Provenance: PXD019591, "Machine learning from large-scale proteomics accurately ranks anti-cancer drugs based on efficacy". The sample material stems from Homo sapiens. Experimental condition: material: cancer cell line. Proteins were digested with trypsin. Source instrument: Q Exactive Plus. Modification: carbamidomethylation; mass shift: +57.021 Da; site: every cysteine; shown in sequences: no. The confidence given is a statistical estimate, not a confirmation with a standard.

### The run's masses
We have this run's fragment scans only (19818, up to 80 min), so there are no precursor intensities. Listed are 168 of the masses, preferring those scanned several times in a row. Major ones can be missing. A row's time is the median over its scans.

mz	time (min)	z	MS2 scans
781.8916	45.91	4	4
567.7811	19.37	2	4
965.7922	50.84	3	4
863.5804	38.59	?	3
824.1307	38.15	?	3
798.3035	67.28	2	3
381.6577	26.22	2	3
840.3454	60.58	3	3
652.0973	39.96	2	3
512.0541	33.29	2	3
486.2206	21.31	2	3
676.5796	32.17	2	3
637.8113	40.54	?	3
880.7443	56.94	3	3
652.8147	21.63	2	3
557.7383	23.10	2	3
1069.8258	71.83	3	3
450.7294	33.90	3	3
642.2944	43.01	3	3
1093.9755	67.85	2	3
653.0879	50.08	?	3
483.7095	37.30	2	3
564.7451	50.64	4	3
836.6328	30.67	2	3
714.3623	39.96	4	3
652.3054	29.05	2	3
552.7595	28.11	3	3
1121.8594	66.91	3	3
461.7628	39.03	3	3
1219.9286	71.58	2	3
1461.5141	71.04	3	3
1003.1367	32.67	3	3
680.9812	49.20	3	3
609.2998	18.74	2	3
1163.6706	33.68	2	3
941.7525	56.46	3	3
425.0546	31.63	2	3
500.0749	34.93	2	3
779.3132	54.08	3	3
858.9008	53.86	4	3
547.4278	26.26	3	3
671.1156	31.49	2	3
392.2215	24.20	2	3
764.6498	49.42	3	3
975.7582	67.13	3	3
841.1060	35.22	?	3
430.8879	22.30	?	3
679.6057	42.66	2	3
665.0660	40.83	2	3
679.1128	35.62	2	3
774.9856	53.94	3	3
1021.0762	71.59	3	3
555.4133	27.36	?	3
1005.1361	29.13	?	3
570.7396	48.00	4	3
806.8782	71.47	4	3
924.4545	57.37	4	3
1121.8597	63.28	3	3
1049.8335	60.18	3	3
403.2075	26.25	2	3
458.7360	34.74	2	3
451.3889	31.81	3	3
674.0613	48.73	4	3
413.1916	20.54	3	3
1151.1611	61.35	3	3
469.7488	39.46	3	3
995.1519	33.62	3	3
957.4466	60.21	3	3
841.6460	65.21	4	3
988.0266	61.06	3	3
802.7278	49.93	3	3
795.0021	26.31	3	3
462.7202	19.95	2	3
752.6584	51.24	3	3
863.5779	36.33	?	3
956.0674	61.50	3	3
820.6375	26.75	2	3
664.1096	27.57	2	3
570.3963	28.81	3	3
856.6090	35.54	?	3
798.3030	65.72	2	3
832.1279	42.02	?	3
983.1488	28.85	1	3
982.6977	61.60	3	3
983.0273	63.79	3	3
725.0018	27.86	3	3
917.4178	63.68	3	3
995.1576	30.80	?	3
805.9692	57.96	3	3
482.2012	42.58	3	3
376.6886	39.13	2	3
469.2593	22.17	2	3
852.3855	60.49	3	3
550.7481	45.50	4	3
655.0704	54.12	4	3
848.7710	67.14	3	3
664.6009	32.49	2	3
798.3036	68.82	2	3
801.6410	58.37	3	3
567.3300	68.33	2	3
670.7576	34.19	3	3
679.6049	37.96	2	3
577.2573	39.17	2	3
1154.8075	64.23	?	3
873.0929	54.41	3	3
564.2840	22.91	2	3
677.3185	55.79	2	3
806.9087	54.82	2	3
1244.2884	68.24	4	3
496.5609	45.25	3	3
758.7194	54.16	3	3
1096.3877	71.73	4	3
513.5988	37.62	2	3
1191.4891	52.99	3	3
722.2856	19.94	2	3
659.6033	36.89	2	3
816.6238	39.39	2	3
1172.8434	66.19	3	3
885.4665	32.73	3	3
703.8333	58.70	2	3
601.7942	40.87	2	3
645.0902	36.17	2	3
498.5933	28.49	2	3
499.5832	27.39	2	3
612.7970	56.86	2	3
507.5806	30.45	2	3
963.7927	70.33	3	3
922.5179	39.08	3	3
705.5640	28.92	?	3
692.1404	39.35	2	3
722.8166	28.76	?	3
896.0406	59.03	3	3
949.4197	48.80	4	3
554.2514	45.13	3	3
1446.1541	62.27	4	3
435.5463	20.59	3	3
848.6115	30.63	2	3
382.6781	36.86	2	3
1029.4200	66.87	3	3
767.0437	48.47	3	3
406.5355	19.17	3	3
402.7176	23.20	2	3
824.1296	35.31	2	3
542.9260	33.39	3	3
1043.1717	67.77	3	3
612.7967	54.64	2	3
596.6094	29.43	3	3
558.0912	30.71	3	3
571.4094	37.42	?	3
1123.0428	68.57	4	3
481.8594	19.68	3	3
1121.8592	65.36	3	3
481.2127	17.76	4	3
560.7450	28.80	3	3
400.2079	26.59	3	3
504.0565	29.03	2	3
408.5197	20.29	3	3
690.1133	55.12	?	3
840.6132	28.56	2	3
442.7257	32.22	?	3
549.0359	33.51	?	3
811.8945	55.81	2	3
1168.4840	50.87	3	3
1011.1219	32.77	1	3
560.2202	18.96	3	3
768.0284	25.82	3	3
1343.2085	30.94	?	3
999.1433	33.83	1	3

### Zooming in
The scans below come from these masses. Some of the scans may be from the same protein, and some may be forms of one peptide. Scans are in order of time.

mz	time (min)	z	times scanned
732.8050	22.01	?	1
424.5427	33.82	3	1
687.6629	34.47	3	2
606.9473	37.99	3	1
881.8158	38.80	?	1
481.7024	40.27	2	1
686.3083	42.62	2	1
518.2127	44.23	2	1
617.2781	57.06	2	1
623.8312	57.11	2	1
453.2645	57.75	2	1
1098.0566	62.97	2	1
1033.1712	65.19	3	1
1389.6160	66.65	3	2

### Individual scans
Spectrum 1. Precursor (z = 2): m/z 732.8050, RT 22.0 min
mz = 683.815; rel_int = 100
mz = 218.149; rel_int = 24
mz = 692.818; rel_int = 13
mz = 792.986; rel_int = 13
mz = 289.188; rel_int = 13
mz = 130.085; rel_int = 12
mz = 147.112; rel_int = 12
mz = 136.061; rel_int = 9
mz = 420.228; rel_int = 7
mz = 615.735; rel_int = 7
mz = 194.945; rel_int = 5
Assignments:
- y(1)-NH3, 130.09
- y(1), 147.11
- y(2), 218.15
- y(3), 289.19
- y(4), 420.23
- parent-H3PO4(2+), 683.82
Peptide candidates:
  SRS[+79.9663]ESETSTMAAK (prob. 20%)
  SRSES[+79.9663]ETSTMAAK (prob. 20%)
  S[+79.9663]RSESETSTMAAK (prob. 15%)
  SRSESETS[+79.9663]TMAAK (prob. 15%)
These differ only in where the modification sits.

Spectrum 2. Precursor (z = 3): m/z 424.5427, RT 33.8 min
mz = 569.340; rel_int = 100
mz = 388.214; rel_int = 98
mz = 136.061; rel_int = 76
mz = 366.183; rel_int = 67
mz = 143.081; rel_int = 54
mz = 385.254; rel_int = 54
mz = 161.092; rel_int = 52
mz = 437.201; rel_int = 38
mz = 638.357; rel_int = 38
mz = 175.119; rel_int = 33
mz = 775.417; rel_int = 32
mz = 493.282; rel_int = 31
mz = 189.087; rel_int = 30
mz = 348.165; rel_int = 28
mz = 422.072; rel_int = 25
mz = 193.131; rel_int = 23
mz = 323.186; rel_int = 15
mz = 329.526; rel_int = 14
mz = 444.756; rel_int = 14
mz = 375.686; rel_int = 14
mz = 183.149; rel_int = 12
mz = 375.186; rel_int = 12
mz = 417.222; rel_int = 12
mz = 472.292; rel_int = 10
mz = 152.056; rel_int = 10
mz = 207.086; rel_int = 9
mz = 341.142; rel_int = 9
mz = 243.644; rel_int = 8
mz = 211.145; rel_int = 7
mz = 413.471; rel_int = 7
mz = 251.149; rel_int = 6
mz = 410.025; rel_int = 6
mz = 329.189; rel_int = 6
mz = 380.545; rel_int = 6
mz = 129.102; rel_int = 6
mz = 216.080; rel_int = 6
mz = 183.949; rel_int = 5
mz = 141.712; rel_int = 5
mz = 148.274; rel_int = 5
Assignments:
- a(2), 161.09
- y(1), 175.12
- int(PL-CO), 183.15
- b(2), 189.09
- y(3)(2+), 193.13
- int(PL), 211.15
- int(LH), 251.15
- y(3), 385.25
- y(7)-H3PO4(2+), 388.21
- y(7)(2+), 437.20
- y(8)-H3PO4(2+), 444.76
- y(9)-H3PO4(2+), 493.28
- y(5), 569.34
- y(6)-H3PO4, 638.36
- y(7)-H3PO4, 775.42
Peptide candidates:
  STPLHS[+79.9663]PSPIR (prob. 98%)

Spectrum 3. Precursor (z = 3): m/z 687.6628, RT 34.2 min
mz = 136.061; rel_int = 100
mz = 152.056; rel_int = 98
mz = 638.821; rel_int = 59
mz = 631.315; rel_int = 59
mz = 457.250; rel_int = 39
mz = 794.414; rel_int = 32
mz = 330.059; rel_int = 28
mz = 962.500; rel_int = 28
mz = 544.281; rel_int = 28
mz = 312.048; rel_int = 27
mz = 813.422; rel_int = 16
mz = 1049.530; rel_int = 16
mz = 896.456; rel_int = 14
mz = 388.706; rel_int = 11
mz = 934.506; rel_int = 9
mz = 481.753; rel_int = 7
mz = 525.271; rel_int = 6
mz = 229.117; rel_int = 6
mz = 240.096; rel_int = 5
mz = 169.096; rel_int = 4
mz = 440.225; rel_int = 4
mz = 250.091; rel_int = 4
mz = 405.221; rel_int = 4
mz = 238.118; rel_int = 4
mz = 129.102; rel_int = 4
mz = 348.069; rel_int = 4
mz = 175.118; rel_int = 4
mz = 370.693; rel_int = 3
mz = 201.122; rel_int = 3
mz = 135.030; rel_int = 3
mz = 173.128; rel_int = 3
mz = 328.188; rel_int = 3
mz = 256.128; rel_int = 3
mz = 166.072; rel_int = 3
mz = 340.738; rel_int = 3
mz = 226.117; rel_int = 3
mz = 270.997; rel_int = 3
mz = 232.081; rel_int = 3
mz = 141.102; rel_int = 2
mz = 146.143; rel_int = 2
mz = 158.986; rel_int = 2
Assignments:
- y(1), 175.12
- int(GPT-H2O), 238.12
- int(GPT), 256.13
- b(8)-H2O(2+), 388.71
- y(4)-NH3, 440.23
- y(4), 457.25
- b(10)(2+), 481.75
- b(11)(2+), 525.27
- y(5), 544.28
- y(6), 631.32
- b(8), 794.41
- y(8)-H3PO4, 813.42
- a(10), 934.51
- b(10), 962.50
- b(11), 1049.53
Peptide candidates:
  RPPGPTTSPASTS[+79.9663]LSSPGQR (prob. 85%)

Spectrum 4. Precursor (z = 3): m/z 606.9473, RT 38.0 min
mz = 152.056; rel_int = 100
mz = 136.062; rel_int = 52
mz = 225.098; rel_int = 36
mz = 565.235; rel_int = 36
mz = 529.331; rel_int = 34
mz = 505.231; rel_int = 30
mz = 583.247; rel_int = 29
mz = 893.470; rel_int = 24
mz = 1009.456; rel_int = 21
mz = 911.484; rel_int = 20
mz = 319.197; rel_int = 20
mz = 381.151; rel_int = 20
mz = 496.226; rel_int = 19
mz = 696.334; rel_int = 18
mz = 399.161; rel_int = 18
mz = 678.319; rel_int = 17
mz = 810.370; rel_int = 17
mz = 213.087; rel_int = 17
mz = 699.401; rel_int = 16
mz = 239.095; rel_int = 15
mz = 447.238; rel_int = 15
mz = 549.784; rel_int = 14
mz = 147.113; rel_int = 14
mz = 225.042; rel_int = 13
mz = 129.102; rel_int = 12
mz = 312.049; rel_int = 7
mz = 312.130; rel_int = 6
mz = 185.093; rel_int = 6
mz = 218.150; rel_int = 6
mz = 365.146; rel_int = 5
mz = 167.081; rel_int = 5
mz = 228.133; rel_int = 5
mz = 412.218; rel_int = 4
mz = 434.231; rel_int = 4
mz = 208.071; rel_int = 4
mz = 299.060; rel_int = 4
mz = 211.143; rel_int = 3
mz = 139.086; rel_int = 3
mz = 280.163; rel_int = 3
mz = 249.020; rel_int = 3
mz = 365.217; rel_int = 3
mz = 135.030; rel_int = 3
Assignments:
- y(1)-H2O, 129.10
- y(1), 147.11
- int(SP-H2O), 167.08
- int(SP), 185.09
- int(PI), 211.14
- int(PD), 213.09
- y(2), 218.15
- b(2), 225.10
- int(LN), 228.13
- b(3), 312.13
- y(3), 319.20
- b(4)-H2O, 381.15
- b(4), 399.16
- int(PSLN), 412.22
- y(9)-H2O(2+), 496.23
- y(9)(2+), 505.23
- y(5), 529.33
- b(6)-H2O, 565.24
- b(6), 583.25
- b(7)-H2O, 678.32
- b(7), 696.33
- y(7)-H3PO4, 699.40
- b(8), 810.37
- y(9)-H3PO4, 911.48
- y(9), 1009.46
Peptide candidates:
  SHSSPSLNPDT[+79.9663]SPITAK (prob. 85%)
  SHSSPSLNPDTS[+79.9663]PITAK (prob. 10%)
These differ only in where the modification sits.

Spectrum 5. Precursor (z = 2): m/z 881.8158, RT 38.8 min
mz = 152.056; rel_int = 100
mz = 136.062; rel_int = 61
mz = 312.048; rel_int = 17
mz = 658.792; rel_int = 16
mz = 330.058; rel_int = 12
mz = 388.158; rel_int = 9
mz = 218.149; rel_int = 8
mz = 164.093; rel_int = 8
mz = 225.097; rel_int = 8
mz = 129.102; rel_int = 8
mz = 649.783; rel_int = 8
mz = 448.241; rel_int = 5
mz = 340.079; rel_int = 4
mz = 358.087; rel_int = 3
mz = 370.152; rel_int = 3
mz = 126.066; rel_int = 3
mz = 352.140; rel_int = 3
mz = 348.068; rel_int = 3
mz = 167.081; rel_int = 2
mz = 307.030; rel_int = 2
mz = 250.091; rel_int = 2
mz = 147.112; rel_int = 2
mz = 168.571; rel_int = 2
Assignments:
- y(1)-H2O, 129.10
- y(1), 147.11
- y(2), 218.15
- b(3)-H2O, 370.15
- b(3), 388.16
- y(4), 448.24
Peptide candidates:
  YSHS[+79.9663]YLS[+79.9663]DSDTEAK (prob. 15%)
  YSHS[+79.9663]YLSDS[+79.9663]DTEAK (prob. 15%)
  YSHSY[+79.9663]LS[+79.9663]DSDTEAK (prob. 15%)
  YSHSYLS[+79.9663]DS[+79.9663]DTEAK (prob. 10%)
These differ only in where the modification sits.

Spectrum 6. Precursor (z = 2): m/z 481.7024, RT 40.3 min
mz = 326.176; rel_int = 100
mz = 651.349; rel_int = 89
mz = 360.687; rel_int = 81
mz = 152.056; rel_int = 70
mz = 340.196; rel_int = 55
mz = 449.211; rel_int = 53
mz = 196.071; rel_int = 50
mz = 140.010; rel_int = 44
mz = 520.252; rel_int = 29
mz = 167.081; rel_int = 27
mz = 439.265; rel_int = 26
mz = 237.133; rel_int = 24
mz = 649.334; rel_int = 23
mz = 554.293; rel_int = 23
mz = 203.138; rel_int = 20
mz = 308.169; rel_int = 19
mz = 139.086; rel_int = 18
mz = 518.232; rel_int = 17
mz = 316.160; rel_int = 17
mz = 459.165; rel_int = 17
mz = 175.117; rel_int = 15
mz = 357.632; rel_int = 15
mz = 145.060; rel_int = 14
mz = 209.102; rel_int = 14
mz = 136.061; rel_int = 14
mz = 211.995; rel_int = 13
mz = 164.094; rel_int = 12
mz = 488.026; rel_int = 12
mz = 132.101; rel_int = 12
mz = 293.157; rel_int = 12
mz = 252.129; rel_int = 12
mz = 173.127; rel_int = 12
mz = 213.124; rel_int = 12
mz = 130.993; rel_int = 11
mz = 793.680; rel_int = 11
Assignments:
- y(1), 132.10
- b(2), 145.06
- y(2), 203.14
- int(HA), 209.10
- int(VH), 237.13
- int(VHA), 308.17
- y(6)(2+), 326.18
- y(3), 340.20
- y(7)-H3PO4(2+), 360.69
- y(4), 439.27
- int(PDVH), 449.21
- int(PDVHA), 520.25
- y(5), 554.29
- y(6), 651.35
Peptide candidates:
  GSS[+79.9663]PDVHAL (prob. 98%)

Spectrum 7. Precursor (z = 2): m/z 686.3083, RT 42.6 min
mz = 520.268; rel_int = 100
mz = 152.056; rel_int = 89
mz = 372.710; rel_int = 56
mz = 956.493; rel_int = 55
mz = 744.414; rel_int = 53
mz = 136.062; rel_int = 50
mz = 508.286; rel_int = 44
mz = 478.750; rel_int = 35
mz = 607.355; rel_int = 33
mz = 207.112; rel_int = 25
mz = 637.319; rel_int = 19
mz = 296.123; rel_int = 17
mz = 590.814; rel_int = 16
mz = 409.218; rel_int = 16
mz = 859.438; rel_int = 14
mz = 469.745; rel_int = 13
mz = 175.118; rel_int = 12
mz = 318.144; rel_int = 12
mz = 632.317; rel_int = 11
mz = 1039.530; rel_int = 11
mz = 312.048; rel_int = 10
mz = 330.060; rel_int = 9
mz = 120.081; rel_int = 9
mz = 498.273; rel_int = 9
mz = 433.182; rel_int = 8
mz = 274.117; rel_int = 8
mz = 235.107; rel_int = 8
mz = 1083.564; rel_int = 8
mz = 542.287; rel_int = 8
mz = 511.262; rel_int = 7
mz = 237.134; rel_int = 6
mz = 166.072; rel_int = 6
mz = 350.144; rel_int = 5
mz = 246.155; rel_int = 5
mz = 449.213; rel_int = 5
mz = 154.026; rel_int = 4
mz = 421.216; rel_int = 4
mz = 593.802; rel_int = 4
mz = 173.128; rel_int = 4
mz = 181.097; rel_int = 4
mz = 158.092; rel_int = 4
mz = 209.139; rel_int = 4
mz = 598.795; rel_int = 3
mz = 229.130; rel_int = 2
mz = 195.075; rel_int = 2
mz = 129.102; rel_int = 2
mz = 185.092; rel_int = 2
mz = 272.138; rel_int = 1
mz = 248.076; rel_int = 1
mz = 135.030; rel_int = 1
Assignments:
- immonium F, 120.08
- y(1)-NH3, 158.09
- y(1), 175.12
- a(2), 207.11
- int(HV-CO), 209.14
- y(2)-NH3, 229.13
- b(2), 235.11
- int(HV), 237.13
- y(2), 246.16
- b(3)-H3PO4, 318.14
- int(PDH), 350.14
- y(6)(2+), 372.71
- y(3), 409.22
- y(7)-H2O(2+), 421.22
- int(PDHV), 449.21
- y(8)-H2O(2+), 469.75
- y(8)(2+), 478.75
- y(4), 508.29
- y(9)-H3PO4(2+), 520.27
- y(10)-H3PO4(2+), 593.80
- y(5), 607.36
- parent-H3PO4(2+), 637.32
- y(6), 744.41
- y(7), 859.44
- y(8), 956.49
- y(9)-H3PO4, 1039.53
Peptide candidates:
  SFT[+79.9663]PDHVVYAR (prob. 99%)

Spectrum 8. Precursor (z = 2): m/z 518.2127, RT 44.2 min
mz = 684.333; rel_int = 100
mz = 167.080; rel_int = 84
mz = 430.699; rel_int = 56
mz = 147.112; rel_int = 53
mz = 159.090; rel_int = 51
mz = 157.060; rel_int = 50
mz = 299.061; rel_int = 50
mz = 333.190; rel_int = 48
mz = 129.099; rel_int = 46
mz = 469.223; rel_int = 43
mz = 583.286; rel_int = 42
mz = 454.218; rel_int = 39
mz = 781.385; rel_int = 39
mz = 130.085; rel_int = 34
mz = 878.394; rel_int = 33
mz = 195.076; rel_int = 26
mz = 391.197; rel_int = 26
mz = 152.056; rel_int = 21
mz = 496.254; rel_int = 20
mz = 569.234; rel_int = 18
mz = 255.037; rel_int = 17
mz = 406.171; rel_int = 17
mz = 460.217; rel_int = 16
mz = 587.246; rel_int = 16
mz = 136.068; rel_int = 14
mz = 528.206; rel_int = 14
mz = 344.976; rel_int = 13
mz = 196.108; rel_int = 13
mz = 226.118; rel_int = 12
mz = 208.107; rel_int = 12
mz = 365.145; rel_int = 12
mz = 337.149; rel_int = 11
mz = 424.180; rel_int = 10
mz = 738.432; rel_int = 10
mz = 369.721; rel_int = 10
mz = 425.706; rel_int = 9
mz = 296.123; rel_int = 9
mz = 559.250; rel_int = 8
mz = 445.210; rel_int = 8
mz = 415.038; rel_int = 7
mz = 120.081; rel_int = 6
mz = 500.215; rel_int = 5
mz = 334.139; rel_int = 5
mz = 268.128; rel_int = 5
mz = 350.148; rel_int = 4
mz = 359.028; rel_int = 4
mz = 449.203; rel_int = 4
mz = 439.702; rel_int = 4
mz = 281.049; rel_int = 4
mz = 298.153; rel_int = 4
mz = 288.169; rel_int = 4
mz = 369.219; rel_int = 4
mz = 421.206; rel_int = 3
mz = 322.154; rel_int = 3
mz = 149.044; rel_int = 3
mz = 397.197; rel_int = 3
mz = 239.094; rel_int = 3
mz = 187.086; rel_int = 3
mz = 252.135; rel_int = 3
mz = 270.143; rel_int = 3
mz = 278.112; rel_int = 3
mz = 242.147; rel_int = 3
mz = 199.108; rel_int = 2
Assignments:
- y(1)-NH3, 130.09
- y(1), 147.11
- b(2)-H3PO4, 157.06
- immonium W, 159.09
- int(PT), 199.11
- b(2), 255.04
- int(YW-CO), 322.15
- y(2), 333.19
- int(YW), 350.15
- y(6)(2+), 391.20
- y(7)-H3PO4(2+), 425.71
- int(PTSY), 449.20
- parent-H3PO4(2+), 469.22
- y(3), 496.25
- y(4), 583.29
- y(5), 684.33
- y(6), 781.39
Peptide candidates:
  SS[+79.9663]PTSYWK (prob. 90%)
  S[+79.9663]SPTSYWK (prob. 5%)
These differ only in where the modification sits.

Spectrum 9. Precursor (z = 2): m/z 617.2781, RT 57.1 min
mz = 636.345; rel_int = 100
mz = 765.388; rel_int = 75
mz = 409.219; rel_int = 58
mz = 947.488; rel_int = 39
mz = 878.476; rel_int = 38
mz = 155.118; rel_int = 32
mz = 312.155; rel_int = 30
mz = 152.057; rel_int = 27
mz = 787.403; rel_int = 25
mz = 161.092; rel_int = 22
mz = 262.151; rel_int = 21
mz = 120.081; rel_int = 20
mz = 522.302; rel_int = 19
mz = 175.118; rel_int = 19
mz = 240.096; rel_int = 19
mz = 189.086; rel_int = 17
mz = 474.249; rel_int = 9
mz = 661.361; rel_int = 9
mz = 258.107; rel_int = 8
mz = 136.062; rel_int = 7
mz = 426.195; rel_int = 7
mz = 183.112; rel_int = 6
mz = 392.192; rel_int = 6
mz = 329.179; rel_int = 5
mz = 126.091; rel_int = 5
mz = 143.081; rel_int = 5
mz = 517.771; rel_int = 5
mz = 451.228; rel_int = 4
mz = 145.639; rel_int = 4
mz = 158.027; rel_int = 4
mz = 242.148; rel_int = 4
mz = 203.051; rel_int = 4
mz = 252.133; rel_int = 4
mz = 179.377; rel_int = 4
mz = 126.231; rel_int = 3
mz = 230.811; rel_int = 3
Assignments:
- immonium F, 120.08
- a(2), 161.09
- y(1), 175.12
- b(2), 189.09
- b(3)-H3PO4, 258.11
- y(2), 262.15
- y(3)-NH3, 392.19
- y(3), 409.22
- y(8)-H3PO4(2+), 474.25
- y(9)-H3PO4(2+), 517.77
- y(4), 522.30
- y(5), 636.35
- y(6), 765.39
- y(7), 878.48
- y(8)-H3PO4, 947.49
Peptide candidates:
  TSS[+79.9663]LENIFSR (prob. 99%)

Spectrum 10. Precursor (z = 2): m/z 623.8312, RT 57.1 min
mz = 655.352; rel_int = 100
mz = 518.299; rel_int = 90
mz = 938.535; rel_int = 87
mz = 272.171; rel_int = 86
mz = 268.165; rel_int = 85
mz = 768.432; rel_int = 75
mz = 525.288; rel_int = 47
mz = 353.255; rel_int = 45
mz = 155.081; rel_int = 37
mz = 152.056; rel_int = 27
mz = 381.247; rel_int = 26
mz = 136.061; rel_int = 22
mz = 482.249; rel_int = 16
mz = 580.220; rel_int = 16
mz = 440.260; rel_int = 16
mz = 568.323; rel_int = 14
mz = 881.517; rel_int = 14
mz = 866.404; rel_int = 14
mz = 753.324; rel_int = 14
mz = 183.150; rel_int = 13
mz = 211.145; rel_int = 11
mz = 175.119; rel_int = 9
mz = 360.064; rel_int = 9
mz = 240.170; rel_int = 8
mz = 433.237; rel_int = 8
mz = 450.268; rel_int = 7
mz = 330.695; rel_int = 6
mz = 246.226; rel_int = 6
Assignments:
- int(PG), 155.08
- y(1), 175.12
- a(2), 183.15
- b(2), 211.15
- a(3), 240.17
- b(3), 268.17
- y(2), 272.17
- a(4), 353.26
- b(4), 381.25
- y(4)-H3PO4, 440.26
- y(10)-H3PO4(2+), 518.30
- y(5)-H3PO4, 568.32
- y(6)-H3PO4, 655.35
- y(6), 753.32
- y(7)-H3PO4, 768.43
- y(7), 866.40
- y(8)-H3PO4, 881.52
- y(9)-H3PO4, 938.54
Peptide candidates:
  LPGLLSQVS[+79.9663]PR (prob. 99%)

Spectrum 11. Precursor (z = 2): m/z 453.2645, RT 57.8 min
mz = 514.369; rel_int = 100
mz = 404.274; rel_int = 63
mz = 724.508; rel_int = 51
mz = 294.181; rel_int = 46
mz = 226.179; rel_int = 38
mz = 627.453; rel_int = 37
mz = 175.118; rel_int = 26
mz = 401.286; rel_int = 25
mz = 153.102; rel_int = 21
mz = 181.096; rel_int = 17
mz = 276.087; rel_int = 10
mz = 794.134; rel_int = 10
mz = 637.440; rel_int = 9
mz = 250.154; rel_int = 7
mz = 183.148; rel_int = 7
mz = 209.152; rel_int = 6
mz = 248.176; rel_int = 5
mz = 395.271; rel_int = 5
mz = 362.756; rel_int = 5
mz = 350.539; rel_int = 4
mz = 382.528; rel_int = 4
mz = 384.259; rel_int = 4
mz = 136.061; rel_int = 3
Assignments:
- y(1), 175.12
- b(2)-H3PO4, 181.10
- b(3)-H3PO4, 294.18
- y(6)(2+), 362.76
- y(3)-NH3, 384.26
- y(3), 401.29
- parent-H3PO4(2+), 404.27
- y(4), 514.37
- y(5), 627.45
- y(6), 724.51
Peptide candidates:
  T[+79.9663]PILLIR (prob. 99%)

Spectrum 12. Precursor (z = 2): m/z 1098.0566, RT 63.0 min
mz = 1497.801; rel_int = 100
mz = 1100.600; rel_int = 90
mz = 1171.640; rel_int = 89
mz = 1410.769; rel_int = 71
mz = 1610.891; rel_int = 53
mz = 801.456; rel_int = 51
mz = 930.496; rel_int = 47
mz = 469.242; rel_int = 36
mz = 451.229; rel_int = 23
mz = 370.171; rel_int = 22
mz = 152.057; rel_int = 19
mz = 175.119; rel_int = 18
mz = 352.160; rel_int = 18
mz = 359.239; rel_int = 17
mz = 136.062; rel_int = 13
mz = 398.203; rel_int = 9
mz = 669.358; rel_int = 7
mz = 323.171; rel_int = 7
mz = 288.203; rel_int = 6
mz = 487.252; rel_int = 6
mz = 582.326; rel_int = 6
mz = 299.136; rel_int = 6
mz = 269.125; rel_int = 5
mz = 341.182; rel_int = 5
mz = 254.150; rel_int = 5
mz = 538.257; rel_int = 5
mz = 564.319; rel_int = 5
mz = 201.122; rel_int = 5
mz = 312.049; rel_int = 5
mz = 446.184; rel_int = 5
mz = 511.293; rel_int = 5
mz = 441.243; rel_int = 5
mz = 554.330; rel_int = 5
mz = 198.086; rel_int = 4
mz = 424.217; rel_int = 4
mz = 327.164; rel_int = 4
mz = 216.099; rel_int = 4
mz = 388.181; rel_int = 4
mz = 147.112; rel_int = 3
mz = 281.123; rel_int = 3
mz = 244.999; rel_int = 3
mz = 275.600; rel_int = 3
Assignments:
- y(1), 175.12
- b(3)-H2O, 198.09
- int(TV), 201.12
- b(3), 216.10
- b(4)-H2O, 269.13
- y(2), 288.20
- y(3), 359.24
- b(5)-H2O, 370.17
- b(5), 388.18
- b(6)-H2O, 469.24
- b(6), 487.25
- b(7)-H2O, 582.33
- b(8)-H2O, 669.36
- y(8), 801.46
- y(9), 930.50
- y(11), 1100.60
- y(12), 1171.64
- y(15)-H3PO4, 1410.77
- y(16)-H3PO4, 1497.80
- y(17)-H3PO4, 1610.89
Peptide candidates:
  AGSATVLSGS[+79.9663]IAGLEGGSQLALR (prob. 95%)
  AGSATVLS[+79.9663]GSIAGLEGGSQLALR (prob. 5%)
These differ only in where the modification sits.

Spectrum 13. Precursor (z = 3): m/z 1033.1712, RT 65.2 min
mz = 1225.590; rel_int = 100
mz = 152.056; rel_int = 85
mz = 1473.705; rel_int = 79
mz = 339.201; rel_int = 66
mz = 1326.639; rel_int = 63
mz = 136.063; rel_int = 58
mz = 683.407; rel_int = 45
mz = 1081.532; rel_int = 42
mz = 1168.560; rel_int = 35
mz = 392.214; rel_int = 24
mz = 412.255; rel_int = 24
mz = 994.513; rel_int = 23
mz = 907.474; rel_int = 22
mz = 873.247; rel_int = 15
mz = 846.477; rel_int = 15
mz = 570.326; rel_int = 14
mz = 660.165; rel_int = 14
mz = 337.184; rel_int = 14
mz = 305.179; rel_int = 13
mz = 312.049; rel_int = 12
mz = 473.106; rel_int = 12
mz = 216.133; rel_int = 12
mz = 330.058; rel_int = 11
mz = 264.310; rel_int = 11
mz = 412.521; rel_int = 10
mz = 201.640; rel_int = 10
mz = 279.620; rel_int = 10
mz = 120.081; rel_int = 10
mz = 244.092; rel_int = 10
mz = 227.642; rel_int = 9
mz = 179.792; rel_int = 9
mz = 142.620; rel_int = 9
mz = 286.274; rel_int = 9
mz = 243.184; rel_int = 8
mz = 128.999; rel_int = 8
Assignments:
- immonium F, 120.08
- b(2), 216.13
- int(DQ), 244.09
- y(3), 305.18
- int(QPL), 339.20
- y(4), 392.21
- b(6)-H3PO4, 570.33
- b(7)-H3PO4, 683.41
- b(8)-H3PO4, 846.48
- y(9), 907.47
- y(10), 994.51
- y(11), 1081.53
- y(12), 1168.56
- y(13), 1225.59
- y(14), 1326.64
- y(15), 1473.71
Peptide candidates:
  SKS[+79.9663]ATLLYDQPLQVFTGSSSSSDLISGTK (prob. 35%)
  S[+79.9663]KSATLLYDQPLQVFTGSSSSSDLISGTK (prob. 30%)
  SKSAT[+79.9663]LLYDQPLQVFTGSSSSSDLISGTK (prob. 20%)
These differ only in where the modification sits.

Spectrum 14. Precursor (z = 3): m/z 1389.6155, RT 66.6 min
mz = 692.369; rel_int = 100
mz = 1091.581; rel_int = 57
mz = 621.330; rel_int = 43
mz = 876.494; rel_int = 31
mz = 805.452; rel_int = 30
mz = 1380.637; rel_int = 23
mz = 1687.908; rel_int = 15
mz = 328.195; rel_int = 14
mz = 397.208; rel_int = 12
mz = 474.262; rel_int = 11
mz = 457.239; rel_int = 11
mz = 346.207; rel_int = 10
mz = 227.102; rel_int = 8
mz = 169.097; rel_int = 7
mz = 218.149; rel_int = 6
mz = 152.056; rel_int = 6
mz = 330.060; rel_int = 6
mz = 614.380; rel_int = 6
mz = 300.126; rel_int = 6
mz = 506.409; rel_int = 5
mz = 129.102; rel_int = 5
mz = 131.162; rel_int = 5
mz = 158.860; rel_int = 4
Assignments:
- y(1)-H2O, 129.10
- int(AP), 169.10
- y(2), 218.15
- int(PE), 227.10
- y(3)-H2O, 328.20
- y(3), 346.21
- int(DPAL), 397.21
- y(4)-NH3, 457.24
- y(4), 474.26
- y(5), 621.33
- y(6), 692.37
- y(7), 805.45
- y(8), 876.49
- y(10), 1091.58
- b(12), 1380.64
- y(16), 1687.91
Peptide candidates:
  KAPEPEEEIEEVEES[+79.9663]EDEGEDPALDSLSQAIAFQQAK (prob. 80%)
  KAPEPEEEIEEVEESEDEGEDPALDS[+79.9663]LSQAIAFQQAK (prob. 10%)
These differ only in where the modification sits.

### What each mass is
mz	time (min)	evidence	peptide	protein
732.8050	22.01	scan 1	SRS[+79.9663]ESETSTMAAK (only a guess)	ARK2N, if the peptide is right
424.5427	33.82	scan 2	STPLHS[+79.9663]PSPIR	BAG3
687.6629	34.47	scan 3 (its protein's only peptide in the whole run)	RPPGPTTSPASTS[+79.9663]LSSPGQR	PLCB3 (rests on one peptide)
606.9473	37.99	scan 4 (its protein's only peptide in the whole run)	SHSSPSLNPDT[+79.9663]SPITAK (site uncertain)	PSD3 (rests on one peptide)
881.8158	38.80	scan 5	YSHS[+79.9663]YLS[+79.9663]DSDTEAK (only a guess)	MYO18A, if the peptide is right
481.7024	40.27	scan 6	GSS[+79.9663]PDVHAL	CAVIN1
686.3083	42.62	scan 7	SFT[+79.9663]PDHVVYAR	CAVIN1
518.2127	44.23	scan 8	SS[+79.9663]PTSYWK (site uncertain)	MYO18A
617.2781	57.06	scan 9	TSS[+79.9663]LENIFSR	TBC1D4
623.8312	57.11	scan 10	LPGLLSQVS[+79.9663]PR	ALS2
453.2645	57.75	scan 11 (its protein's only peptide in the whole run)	T[+79.9663]PILLIR	LOX (rests on one peptide)
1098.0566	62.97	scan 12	AGSATVLSGS[+79.9663]IAGLEGGSQLALR (site uncertain)	MYO18A
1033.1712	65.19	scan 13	SKS[+79.9663]ATLLYDQPLQVFTGSSSSSDLISGTK (site uncertain)	ERBIN
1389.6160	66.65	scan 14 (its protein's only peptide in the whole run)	KAPEPEEEIEEVEES[+79.9663]EDEGEDPALDSLSQAIAFQQAK (site uncertain)	ZCRB1 (rests on one peptide)

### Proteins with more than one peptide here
- Scans 6 and 7: 2 peptides of Caveolae-associated protein 1 (CAVIN1, Q6NZI2). These scans cover residues 300-310 and 364-372 of its 390 residues.
- Scans 8 and 12: 2 peptides of Unconventional myosin-XVIIIa (MYO18A, Q92614). These scans cover residues 978-1000 and 2006-2013 of its 2054 residues. Scan 5 may belong here too.